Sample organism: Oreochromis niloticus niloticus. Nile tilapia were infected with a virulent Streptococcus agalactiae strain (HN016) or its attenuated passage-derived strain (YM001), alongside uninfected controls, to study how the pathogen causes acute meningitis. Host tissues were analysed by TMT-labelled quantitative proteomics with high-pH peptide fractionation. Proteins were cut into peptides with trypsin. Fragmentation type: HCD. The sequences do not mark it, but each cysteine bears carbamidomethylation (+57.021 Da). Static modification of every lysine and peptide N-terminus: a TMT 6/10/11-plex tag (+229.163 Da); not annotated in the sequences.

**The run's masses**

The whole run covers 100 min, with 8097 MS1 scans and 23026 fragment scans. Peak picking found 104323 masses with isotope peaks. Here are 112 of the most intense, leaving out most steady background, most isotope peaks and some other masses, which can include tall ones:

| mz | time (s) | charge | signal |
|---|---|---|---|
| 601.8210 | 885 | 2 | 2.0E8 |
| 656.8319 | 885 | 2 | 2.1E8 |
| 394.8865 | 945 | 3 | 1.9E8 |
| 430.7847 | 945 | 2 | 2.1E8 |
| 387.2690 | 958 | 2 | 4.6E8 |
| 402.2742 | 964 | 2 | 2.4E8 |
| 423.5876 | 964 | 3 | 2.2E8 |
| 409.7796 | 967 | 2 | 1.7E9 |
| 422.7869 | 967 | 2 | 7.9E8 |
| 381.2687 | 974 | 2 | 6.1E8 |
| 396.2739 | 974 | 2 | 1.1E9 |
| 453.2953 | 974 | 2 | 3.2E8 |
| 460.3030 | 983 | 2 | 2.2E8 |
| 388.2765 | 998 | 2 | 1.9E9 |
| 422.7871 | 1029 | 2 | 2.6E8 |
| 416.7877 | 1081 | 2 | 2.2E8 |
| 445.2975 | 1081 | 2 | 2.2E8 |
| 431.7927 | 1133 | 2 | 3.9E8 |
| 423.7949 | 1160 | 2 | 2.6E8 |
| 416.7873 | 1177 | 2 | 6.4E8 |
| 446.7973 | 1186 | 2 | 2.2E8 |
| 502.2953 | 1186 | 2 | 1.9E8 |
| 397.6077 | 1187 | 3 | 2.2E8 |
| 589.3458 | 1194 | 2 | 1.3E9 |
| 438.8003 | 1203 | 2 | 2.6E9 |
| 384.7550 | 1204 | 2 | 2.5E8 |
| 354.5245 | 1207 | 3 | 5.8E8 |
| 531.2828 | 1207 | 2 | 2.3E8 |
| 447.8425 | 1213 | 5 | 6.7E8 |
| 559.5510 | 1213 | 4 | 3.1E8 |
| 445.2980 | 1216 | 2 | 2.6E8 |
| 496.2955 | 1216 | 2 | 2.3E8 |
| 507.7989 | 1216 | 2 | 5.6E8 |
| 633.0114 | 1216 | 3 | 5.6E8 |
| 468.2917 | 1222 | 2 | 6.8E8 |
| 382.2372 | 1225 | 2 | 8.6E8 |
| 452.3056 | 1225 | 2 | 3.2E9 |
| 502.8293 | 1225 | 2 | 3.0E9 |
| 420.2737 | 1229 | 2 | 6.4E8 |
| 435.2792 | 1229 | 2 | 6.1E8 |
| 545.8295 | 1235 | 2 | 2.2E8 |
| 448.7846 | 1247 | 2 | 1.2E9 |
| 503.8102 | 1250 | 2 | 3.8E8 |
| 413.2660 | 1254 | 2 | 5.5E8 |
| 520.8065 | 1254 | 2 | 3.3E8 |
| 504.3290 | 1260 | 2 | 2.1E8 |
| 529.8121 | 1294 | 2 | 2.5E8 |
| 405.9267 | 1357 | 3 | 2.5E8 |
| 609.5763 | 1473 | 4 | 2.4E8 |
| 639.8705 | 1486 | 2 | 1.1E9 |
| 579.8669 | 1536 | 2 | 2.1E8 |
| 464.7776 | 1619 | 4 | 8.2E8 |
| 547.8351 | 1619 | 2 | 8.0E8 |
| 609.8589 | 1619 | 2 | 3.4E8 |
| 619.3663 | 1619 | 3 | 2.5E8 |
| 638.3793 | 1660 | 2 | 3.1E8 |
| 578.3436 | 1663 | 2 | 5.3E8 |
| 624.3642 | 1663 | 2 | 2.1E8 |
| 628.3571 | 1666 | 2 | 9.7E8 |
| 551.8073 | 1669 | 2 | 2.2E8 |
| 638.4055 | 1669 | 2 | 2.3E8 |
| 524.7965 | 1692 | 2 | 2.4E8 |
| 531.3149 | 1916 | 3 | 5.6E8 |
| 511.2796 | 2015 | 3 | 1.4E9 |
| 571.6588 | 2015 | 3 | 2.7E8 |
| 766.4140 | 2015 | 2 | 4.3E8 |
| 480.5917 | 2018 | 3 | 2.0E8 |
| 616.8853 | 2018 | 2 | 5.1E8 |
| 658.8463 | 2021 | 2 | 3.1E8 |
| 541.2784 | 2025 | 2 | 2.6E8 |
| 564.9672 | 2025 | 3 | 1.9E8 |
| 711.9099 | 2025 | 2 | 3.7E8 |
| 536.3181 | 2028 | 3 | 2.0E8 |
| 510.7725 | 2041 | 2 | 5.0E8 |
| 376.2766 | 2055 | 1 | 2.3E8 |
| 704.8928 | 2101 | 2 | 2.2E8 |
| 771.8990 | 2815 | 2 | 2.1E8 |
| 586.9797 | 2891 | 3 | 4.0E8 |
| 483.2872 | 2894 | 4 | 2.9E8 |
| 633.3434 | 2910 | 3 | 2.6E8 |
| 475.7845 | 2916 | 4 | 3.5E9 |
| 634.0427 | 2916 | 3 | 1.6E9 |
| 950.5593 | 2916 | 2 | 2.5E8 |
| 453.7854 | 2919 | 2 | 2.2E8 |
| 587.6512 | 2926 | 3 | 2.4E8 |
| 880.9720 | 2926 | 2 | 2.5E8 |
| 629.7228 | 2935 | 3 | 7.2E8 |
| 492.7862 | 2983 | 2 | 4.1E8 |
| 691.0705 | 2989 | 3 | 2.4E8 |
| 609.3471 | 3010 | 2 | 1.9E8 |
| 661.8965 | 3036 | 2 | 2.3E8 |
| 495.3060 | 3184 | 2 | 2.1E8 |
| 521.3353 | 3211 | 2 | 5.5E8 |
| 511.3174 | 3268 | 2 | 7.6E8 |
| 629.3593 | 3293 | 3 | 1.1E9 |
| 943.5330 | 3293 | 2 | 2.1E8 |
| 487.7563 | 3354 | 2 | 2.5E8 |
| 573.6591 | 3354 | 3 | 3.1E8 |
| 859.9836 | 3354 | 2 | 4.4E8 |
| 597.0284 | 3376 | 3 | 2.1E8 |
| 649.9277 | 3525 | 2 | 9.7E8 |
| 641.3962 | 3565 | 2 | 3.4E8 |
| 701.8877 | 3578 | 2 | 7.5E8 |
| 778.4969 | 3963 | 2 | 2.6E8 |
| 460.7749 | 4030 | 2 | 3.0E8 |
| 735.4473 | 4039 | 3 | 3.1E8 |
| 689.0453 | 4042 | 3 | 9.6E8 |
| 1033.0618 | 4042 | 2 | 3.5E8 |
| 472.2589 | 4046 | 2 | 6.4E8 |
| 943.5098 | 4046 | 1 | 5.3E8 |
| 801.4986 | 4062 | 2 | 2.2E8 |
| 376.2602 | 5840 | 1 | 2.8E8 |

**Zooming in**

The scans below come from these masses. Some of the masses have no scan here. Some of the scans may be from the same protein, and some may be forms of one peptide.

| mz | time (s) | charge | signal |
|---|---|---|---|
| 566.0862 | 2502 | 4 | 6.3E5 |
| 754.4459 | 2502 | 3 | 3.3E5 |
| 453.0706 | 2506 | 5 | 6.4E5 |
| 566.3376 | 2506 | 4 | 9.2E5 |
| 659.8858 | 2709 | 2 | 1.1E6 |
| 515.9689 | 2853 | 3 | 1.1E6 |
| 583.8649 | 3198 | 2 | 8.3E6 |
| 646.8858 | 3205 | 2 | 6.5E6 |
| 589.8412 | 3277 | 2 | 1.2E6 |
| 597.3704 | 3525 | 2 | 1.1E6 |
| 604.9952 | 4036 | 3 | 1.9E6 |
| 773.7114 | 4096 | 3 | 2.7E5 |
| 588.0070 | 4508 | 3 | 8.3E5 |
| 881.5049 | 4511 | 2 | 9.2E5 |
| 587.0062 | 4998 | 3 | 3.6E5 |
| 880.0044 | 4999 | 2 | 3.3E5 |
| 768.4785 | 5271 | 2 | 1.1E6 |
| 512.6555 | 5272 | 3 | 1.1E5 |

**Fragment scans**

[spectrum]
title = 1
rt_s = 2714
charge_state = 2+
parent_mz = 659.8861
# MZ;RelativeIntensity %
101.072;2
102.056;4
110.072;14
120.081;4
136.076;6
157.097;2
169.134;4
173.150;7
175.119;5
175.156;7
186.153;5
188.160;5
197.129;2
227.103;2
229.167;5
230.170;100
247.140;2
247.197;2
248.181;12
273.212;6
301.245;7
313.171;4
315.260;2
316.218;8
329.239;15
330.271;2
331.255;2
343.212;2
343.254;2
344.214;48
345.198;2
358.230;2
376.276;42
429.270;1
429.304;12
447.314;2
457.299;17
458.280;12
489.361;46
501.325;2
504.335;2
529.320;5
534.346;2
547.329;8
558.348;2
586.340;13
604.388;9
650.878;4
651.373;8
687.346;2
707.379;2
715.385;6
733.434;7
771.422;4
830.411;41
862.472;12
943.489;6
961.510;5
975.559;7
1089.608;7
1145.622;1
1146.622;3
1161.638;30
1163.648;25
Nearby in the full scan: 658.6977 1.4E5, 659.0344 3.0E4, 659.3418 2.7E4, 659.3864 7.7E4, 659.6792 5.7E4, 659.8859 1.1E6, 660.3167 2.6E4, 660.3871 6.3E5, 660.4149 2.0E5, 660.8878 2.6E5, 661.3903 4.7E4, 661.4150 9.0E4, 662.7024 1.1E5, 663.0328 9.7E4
Putative peptide: NIEEDIK
Match probability: 0.40
Other contenders: NLEEDLK (prob. 0.40); VQEEDLK (prob. 0.10)
Peak assignments (best match): 102.056 = imm E | 230.170 = intact tag | 316.218 = a1 | 344.214 = b1 | 376.276 = y1 | 429.304 = a2 | 457.299 = b2 | 489.361 = y2 | 558.348 = a3 | 586.340 = b3 | 604.388 = y3 | 650.878 = prec-H2O++ | 651.373 = prec-NH3++ | 715.385 = b4 | 733.434 = y4 | 830.411 = b5 | 862.472 = y5 | 943.489 = b6 | 975.559 = y6

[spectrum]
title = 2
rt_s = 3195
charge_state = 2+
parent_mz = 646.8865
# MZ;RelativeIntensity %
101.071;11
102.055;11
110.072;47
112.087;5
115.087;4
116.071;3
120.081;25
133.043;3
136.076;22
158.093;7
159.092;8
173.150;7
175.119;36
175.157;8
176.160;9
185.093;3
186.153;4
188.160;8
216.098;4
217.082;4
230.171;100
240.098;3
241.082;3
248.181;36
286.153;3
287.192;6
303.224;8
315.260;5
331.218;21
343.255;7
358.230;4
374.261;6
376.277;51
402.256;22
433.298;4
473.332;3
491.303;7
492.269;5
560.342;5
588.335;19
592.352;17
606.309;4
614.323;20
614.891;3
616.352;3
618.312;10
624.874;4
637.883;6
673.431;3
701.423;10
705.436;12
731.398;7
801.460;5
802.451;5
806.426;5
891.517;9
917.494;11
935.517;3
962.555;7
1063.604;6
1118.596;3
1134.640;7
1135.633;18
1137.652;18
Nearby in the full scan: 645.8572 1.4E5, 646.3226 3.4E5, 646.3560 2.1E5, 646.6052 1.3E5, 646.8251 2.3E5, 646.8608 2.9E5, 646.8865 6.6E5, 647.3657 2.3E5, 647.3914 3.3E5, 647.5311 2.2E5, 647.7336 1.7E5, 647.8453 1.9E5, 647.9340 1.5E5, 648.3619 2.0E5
Putative peptide: TAWITDK
Match probability: 0.99
Other contenders: none
Peak assignments: 159.092 = imm W | 230.171 = intact tag | 303.224 = a1 | 331.218 = b1 | 374.261 = a2 | 376.277 = y1 | 402.256 = b2 | 491.303 = y2 | 560.342 = a3 | 588.335 = b3 | 592.352 = y3 | 637.883 = prec-H2O++ | 701.423 = b4 | 705.436 = y4 | 891.517 = y5 | 917.494 = b6 | 962.555 = y6

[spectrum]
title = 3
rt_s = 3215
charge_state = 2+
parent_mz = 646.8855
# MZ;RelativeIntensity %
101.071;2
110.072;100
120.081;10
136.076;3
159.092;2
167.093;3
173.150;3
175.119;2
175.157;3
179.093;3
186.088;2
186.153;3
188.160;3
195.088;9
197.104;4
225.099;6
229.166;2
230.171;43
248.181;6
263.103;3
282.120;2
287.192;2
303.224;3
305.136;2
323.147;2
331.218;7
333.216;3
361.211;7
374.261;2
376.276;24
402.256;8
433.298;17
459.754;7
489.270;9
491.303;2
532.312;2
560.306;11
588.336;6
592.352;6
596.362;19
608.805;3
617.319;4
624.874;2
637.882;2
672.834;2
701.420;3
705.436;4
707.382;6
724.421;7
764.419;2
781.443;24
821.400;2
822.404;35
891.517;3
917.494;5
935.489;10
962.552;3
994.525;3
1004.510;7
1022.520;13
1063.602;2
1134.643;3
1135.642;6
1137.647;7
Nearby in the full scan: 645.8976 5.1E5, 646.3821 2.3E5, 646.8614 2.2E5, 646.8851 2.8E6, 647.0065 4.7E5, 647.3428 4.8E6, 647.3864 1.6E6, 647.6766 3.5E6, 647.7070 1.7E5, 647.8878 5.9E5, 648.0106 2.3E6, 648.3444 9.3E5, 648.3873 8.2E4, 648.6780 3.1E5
Same precursor as scan 2 and at about the same time. Recurring here: scan 2's b4, b6, y1, y2, y3, y4, y5 and y6.
Putative peptide: TAWITDK
Match probability: 0.99
Other contenders: none
Peak assignments: 159.092 = imm W | 230.171 = intact tag | 303.224 = a1 | 331.218 = b1 | 374.261 = a2 | 376.276 = y1 | 402.256 = b2 | 491.303 = y2 | 588.336 = b3 | 592.352 = y3 | 637.882 = prec-H2O++ | 701.420 = b4 | 705.436 = y4 | 891.517 = y5 | 917.494 = b6 | 962.552 = y6
Looks chimeric with: MQAFDLSHGQYGK [z=3] - 433.298 = y2 | 489.270 = b2 | 560.306 = b3 | 596.362 = y3 | 724.421 = y4 | 781.443 = y5 | 822.404 = b5 | 935.489 = b6 | 1022.520 = b7

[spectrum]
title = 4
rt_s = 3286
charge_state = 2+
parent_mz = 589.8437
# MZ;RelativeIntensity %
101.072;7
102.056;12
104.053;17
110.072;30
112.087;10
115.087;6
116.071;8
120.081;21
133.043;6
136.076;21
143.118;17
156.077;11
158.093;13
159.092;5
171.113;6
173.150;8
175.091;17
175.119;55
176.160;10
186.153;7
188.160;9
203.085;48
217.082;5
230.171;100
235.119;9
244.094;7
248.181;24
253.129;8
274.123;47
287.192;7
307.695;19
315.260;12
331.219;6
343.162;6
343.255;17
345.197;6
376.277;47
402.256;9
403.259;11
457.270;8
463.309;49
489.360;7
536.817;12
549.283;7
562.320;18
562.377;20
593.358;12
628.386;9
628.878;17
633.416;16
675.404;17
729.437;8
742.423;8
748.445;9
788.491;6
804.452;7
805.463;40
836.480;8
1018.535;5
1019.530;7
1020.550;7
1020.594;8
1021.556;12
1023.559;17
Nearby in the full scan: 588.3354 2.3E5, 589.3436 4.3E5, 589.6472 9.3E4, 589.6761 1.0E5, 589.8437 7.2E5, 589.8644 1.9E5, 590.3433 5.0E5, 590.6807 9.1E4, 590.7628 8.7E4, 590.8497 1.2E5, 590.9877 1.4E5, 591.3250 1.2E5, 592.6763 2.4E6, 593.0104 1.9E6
Putative peptide: GFQILSER
Match probability: 0.75
Other contenders: another sequence or form (prob. 0.25)
Peak assignments: 101.072 = imm Q | 102.056 = imm E | 112.087 = imm R-NH3 | 120.081 = imm F | 158.093 = y1-NH3 | 175.119 = y1 | 230.171 = intact tag | 287.192 = b1 | 562.320 = b3 | 675.404 = b4 | 788.491 = b5

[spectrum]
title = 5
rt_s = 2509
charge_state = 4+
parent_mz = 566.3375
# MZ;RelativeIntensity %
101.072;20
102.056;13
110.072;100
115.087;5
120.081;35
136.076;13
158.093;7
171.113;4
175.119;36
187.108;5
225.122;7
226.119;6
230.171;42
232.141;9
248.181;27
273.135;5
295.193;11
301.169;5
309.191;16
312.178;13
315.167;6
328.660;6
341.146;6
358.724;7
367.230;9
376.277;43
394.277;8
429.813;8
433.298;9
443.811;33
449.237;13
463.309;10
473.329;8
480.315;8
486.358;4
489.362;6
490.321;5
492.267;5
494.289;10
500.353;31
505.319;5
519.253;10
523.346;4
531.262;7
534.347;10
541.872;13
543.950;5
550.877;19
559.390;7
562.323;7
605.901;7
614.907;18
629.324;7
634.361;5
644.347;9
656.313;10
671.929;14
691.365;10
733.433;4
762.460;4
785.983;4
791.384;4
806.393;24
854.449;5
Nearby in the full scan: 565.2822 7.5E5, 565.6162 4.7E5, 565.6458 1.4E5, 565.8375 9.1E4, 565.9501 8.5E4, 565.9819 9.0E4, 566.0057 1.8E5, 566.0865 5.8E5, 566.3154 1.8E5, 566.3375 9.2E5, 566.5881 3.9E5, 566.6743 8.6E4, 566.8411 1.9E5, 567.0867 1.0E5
Putative peptide: KVTVITQNIDELHHR selected as M+1
Match probability: 0.99
Other contenders: none
Peak assignments: 101.072 = imm Q | 102.056 = imm E | 110.072 = imm H | 158.093 = y1-NH3 | 175.119 = y1 | 225.122 = y3++ | 230.171 = intact tag | 312.178 = y2 | 394.277 = b3++ | 443.811 = b4++ | 449.237 = y3 | 492.267 = y12+++ | 500.353 = b5++ | 541.872 = b6-H2O++ | 550.877 = b6++ | 562.323 = y4 | 605.901 = b7-H2O++ | 614.907 = b7++ | 671.929 = b8++ | 691.365 = y5 | 785.983 = b10++ | 806.393 = y6

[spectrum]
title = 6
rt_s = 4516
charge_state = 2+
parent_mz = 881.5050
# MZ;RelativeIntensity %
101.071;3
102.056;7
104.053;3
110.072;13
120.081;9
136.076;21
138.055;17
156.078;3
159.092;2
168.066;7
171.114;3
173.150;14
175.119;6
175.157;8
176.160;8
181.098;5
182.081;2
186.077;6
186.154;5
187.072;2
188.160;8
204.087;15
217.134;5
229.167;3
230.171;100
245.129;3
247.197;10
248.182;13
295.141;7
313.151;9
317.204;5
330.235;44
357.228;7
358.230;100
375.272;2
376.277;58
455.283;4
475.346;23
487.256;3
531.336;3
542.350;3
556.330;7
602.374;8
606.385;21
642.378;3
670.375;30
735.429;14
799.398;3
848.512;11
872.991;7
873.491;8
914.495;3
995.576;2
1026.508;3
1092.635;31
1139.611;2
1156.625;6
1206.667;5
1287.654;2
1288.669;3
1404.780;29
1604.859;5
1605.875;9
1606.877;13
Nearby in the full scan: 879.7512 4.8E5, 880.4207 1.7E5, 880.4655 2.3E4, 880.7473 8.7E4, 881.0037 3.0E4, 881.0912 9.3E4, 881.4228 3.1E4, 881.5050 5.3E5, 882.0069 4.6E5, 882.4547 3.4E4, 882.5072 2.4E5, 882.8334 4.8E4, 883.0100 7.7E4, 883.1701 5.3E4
Putative peptide: QPTNPFLEMVK
Match probability: 0.99
Other contenders: none
Peak assignments: 101.071 = imm Q | 102.056 = imm E | 104.053 = imm M | 120.081 = imm F | 217.134 = int(PF-CO) | 230.171 = intact tag | 245.129 = int(PF) | 295.141 = int(PTN-H2O) | 313.151 = int(PTN) | 330.235 = a1 | 358.230 = b1 | 376.277 = y1 | 455.283 = b2 | 475.346 = y2 | 487.256 = int(PFLE) | 556.330 = b3 | 606.385 = y3 | 642.378 = a4 | 670.375 = b4 | 735.429 = y4 | 848.512 = y5 | 872.991 = prec-NH3++ | 873.491 = prec-NH3++ iso1 | 914.495 = b6 | 995.576 = y6 | 1092.635 = y7 | 1156.625 = b8 | 1287.654 = b9 | 1404.780 = y10

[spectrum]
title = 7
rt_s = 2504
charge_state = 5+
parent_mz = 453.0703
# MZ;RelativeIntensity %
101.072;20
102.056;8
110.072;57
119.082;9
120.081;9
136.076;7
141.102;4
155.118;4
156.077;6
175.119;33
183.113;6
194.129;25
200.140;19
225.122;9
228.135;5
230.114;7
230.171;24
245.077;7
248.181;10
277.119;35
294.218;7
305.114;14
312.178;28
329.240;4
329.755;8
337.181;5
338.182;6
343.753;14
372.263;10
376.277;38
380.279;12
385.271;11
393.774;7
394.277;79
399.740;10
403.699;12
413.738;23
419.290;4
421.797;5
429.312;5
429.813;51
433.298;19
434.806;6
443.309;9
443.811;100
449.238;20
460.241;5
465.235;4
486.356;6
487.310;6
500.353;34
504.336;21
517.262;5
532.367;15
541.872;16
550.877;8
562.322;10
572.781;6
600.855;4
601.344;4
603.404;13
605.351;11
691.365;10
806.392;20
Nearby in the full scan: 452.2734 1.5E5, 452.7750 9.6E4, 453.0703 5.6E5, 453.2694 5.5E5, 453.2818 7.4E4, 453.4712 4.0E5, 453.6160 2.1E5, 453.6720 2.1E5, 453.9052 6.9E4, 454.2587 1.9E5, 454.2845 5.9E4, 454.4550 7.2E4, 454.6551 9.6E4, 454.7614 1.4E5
Putative peptide: KVTVITQNIDELHHR
Match probability: 0.99
Other contenders: none
Peak assignments: 101.072 = imm Q | 102.056 = imm E | 110.072 = imm H | 175.119 = y1 | 200.140 = int(NI-CO) | 225.122 = y3++ | 228.135 = int(NI) | 230.114 = int(TQ) | 230.171 = intact tag | 245.077 = int(DE) | 294.218 = b1++ | 312.178 = y2 | 337.181 = y5-H2O++ | 343.753 = b2++ | 385.271 = b3-H2O++ | 394.277 = b3++ | 403.699 = y6++ | 434.806 = b4-H2O++ | 443.811 = b4++ | 449.238 = y3 | 460.241 = y7++ | 500.353 = b5++ | 517.262 = y8++ | 541.872 = b6-H2O++ | 550.877 = b6++ | 562.322 = y4 | 572.781 = y9-NH3++ | 691.365 = y5 | 806.392 = y6

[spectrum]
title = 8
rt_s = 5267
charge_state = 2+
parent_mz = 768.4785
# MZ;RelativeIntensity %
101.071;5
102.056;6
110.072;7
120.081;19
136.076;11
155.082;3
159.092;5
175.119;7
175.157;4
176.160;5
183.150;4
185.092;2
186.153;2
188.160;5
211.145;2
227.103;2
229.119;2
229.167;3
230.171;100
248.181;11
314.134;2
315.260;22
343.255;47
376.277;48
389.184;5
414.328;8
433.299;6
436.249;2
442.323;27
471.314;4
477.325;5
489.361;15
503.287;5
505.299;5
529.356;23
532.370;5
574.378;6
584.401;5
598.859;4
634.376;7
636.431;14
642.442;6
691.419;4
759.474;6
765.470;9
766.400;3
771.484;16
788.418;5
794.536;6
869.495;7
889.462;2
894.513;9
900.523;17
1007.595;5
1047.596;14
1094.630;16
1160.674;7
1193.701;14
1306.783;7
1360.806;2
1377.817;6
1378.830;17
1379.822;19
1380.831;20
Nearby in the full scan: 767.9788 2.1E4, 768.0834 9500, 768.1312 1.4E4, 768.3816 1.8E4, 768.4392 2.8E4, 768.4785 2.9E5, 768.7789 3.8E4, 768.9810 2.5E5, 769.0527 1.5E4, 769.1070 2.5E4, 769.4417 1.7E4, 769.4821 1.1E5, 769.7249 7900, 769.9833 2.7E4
Putative peptide: LVSLEEFLK
Match probability: 0.99
Other contenders: none
Peak assignments: 102.056 = imm E | 120.081 = imm F | 230.171 = intact tag | 315.260 = a1 | 343.255 = b1 | 376.277 = y1 | 414.328 = a2 | 442.323 = b2 | 489.361 = y2 | 529.356 = b3 | 636.431 = y3 | 642.442 = b4 | 759.474 = prec-H2O++ | 765.470 = y4 | 771.484 = b5 | 894.513 = y5 | 900.523 = b6 | 1007.595 = y6 | 1047.596 = b7 | 1094.630 = y7 | 1160.674 = b8 | 1193.701 = y8

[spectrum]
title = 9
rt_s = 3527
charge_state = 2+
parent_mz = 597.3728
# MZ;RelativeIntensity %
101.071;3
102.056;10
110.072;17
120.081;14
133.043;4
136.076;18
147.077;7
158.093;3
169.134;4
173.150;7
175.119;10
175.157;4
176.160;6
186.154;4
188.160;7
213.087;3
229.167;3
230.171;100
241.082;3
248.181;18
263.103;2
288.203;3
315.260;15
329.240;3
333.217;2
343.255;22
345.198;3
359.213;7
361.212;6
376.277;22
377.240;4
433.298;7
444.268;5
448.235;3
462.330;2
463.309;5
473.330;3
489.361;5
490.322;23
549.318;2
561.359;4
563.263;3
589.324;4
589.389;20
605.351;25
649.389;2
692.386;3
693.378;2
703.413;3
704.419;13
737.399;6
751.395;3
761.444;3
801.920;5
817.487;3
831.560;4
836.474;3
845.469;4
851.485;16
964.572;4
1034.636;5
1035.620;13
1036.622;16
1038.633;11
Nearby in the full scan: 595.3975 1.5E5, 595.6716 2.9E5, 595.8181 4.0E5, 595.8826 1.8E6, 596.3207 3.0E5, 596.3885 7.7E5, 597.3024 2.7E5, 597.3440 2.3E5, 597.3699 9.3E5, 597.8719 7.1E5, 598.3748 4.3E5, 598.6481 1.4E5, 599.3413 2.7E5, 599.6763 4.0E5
Putative peptide: IFDVGGK
Match probability: 0.90
Other contenders: none
Peak assignments: 120.081 = imm F | 230.171 = intact tag | 315.260 = a1 | 343.255 = b1 | 376.277 = y1 | 433.298 = y2 | 462.330 = a2 | 490.322 = b2 | 589.389 = y4 | 605.351 = b3 | 704.419 = b4 | 761.444 = b5 | 851.485 = y6

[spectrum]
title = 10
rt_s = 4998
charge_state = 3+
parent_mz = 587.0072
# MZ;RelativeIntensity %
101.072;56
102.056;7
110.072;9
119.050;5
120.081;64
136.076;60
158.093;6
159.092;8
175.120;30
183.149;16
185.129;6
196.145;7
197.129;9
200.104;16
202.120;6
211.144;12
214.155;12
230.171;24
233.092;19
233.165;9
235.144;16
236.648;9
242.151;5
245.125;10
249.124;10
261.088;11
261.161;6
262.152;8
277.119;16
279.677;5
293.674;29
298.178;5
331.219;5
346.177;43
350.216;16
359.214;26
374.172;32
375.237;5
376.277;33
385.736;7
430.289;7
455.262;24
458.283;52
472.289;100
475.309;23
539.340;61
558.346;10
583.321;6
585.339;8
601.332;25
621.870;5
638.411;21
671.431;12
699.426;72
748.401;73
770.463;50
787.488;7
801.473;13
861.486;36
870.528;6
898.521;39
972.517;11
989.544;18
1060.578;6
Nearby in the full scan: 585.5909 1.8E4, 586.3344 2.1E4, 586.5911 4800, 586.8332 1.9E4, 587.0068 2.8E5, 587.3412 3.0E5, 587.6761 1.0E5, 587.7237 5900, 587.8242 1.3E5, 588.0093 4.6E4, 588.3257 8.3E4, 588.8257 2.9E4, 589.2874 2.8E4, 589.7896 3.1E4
Putative peptide: EVQLAQIFEPLSR
Match probability: 0.99
Other contenders: none
Peak assignments: 101.072 = imm Q | 102.056 = imm E | 120.081 = imm F | 158.093 = y1-NH3 | 175.120 = y1 | 183.149 = int(PL-CO) | 185.129 = int(LA) | 200.104 = int(AQ) | 211.144 = int(PL) | 214.155 = int(QL-CO) | 230.171 = intact tag | 233.165 = int(IF-CO) | 236.648 = y4++ | 242.151 = int(QL) | 245.125 = y2-NH3 | 249.124 = int(FE-CO) | 261.161 = int(IF) | 262.152 = y2 | 277.119 = int(FE) | 298.178 = int(PLS) | 331.219 = a1 | 359.214 = b1 | 374.172 = int(FEP) | 375.237 = y3 | 430.289 = a2 | 455.262 = y4-NH3 | 458.283 = b2 | 472.289 = y4 | 558.346 = a3 | 583.321 = y5-H2O | 601.332 = y5 | 671.431 = a4 | 699.426 = b4 | 748.401 = y6 | 770.463 = b5 | 861.486 = y7 | 870.528 = a6 | 898.521 = b6 | 972.517 = y8-NH3 | 989.544 = y8 | 1060.578 = y9

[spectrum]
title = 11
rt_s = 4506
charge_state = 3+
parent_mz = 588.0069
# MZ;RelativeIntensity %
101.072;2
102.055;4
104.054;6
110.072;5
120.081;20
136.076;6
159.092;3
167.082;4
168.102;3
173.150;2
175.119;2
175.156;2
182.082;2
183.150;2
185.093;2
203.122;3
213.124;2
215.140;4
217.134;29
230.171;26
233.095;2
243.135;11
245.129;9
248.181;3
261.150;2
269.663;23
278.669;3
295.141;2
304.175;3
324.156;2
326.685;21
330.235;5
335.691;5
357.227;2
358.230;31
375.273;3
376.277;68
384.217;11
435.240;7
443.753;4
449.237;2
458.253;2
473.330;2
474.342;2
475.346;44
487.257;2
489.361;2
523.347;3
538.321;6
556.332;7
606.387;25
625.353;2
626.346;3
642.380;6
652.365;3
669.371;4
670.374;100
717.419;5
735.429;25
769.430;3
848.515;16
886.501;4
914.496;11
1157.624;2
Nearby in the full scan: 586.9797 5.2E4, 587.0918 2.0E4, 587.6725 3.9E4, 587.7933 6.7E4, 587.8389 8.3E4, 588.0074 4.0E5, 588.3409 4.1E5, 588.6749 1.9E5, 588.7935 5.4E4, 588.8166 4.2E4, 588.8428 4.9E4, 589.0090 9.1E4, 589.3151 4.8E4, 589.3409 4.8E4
Same neutral mass as scan 6, at another charge and at about the same time. Shared peaks include scan 6's b3, b4, b6, y1, y2, y3, y4 and y5.
Putative peptide: QPTNPFLEMVK
Match probability: 0.99
Other contenders: none
Peak assignments: 101.072 = imm Q | 102.055 = imm E | 104.054 = imm M | 120.081 = imm F | 215.140 = int(LE-CO) | 217.134 = int(PF-CO) | 230.171 = intact tag | 243.135 = int(LE) | 245.129 = int(PF) | 330.235 = a1 | 358.230 = b1 | 376.277 = y1 | 475.346 = y2 | 487.257 = int(PFLE) | 538.321 = b3-H2O | 556.332 = b3 | 606.387 = y3 | 642.380 = a4 | 652.365 = b4-H2O | 670.374 = b4 | 717.419 = y4-H2O | 735.429 = y4 | 848.515 = y5 | 886.501 = a6 | 914.496 = b6

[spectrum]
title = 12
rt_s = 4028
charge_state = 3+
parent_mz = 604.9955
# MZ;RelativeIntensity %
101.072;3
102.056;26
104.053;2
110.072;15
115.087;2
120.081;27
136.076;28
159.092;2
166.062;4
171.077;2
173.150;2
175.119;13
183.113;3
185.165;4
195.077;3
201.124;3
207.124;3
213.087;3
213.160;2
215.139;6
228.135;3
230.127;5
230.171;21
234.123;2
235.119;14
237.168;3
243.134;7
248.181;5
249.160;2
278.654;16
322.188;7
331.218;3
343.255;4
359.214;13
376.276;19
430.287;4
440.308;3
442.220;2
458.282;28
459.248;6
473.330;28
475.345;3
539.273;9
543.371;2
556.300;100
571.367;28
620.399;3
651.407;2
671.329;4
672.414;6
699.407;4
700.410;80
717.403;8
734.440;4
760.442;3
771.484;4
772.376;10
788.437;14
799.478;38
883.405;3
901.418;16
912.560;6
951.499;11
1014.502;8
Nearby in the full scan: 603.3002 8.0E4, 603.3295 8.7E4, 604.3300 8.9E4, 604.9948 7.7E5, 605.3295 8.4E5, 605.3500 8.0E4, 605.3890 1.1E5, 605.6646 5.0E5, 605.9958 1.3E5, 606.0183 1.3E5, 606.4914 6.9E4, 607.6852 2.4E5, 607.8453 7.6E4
Putative peptide: EVIEVLETDPHFR
Match probability: 0.99
Other contenders: none
Peak assignments: 102.056 = imm E | 110.072 = imm H | 120.081 = imm F | 175.119 = y1 | 185.165 = int(VI-CO) | 207.124 = int(PH-CO) | 213.087 = int(DP) | 213.160 = int(VI) | 215.139 = int(IE-CO) | 230.127 = y3++ | 230.171 = intact tag | 235.119 = int(PH) | 243.134 = int(IE) | 278.654 = y4++ | 322.188 = y2 | 331.218 = a1 | 359.214 = b1 | 430.287 = a2 | 442.220 = y3-NH3 | 458.282 = b2 | 459.248 = y3 | 539.273 = y4-NH3 | 543.371 = a3 | 556.300 = y4 | 571.367 = b3 | 671.329 = y5 | 672.414 = a4 | 700.410 = b4 | 771.484 = a5 | 772.376 = y6 | 799.478 = b5 | 883.405 = y7-H2O | 901.418 = y7 | 912.560 = b6 | 1014.502 = y8

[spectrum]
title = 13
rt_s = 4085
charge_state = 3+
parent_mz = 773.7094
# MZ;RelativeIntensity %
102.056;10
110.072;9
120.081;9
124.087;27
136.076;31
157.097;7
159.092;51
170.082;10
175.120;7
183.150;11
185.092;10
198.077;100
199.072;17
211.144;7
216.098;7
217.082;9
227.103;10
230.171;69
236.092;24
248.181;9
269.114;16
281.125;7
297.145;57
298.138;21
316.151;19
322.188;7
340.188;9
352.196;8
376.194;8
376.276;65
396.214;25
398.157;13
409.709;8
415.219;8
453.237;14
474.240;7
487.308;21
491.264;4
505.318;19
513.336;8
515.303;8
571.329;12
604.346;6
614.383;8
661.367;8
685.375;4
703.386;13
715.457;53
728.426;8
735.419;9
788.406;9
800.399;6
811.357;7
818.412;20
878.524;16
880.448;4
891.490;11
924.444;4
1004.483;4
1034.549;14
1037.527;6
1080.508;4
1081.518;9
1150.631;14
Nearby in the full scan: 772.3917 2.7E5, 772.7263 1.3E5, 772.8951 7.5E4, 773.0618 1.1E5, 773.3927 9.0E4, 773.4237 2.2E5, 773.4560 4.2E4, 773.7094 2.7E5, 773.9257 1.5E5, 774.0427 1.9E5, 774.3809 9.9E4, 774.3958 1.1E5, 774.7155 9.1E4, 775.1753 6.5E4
Putative peptide: no peptide assigned

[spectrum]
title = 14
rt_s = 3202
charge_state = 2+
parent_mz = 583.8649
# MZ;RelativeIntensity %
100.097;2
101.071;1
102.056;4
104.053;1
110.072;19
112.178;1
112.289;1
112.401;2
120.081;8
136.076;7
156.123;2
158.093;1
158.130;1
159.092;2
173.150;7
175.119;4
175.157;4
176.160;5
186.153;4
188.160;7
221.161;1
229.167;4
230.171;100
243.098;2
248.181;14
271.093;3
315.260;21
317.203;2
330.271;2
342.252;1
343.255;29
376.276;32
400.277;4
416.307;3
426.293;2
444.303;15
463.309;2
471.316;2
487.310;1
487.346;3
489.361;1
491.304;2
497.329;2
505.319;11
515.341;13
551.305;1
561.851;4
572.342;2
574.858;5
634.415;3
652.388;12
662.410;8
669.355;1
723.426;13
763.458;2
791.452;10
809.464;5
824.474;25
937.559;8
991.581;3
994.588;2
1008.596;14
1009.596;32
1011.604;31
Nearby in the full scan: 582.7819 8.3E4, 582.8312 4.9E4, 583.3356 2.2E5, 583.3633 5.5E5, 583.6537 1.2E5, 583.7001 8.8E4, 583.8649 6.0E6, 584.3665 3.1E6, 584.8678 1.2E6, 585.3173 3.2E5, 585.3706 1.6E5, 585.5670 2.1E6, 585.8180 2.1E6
Putative peptide: unknown

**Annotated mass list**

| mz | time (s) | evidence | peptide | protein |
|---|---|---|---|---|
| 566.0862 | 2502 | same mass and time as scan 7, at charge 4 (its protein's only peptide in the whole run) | KVTVITQNIDELHHR | SIRT5 (rests on one peptide) |
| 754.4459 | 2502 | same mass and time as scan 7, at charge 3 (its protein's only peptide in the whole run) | KVTVITQNIDELHHR | SIRT5 (rests on one peptide) |
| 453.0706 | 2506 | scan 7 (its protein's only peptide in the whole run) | KVTVITQNIDELHHR | SIRT5 (rests on one peptide) |
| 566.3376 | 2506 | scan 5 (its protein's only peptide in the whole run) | KVTVITQNIDELHHR selected as M+1 | SIRT5 (rests on one peptide) |
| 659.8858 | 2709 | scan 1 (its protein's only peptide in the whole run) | NIEEDIK (only a guess) | CASQ1, if the peptide is right (rests on one peptide) |
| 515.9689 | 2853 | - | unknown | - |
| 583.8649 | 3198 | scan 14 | unknown | - |
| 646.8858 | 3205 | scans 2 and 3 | TAWITDK | CTBS |
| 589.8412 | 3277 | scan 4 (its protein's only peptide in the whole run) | GFQILSER (uncertain) | nub1, if the peptide is right (rests on one peptide) |
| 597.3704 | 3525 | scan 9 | IFDVGGK | CTBS |
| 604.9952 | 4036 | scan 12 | EVIEVLETDPHFR | NUCB1 |
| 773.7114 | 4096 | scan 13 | unknown | - |
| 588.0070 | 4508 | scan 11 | QPTNPFLEMVK | PDS5A |
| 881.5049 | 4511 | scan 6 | QPTNPFLEMVK | PDS5A |
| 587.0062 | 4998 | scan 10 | EVQLAQIFEPLSR | PDS5A |
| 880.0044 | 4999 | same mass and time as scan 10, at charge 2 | EVQLAQIFEPLSR | PDS5A |
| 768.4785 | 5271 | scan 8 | LVSLEEFLK | NUCB1 |
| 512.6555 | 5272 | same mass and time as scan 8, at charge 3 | LVSLEEFLK | NUCB1 |

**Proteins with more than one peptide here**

- Scans 2, 3 and 9: 2 peptides of Di-N-acetylchitobiase (CTBS, A0A669BT36). These scans cover residues 41-47 and 99-105 of its 360 residues.
- Scans 6, 10 and 11: 2 peptides of PDS5 cohesin associated factor A (PDS5A, A0A669F7D6). These scans cover residues 595-605 and 744-756 of its 1296 residues.
- Scans 8 and 12: 2 peptides of Nucleobindin-1 (NUCB1, A0A669FA71). These scans cover residues 52-64 and 306-314 of its 459 residues.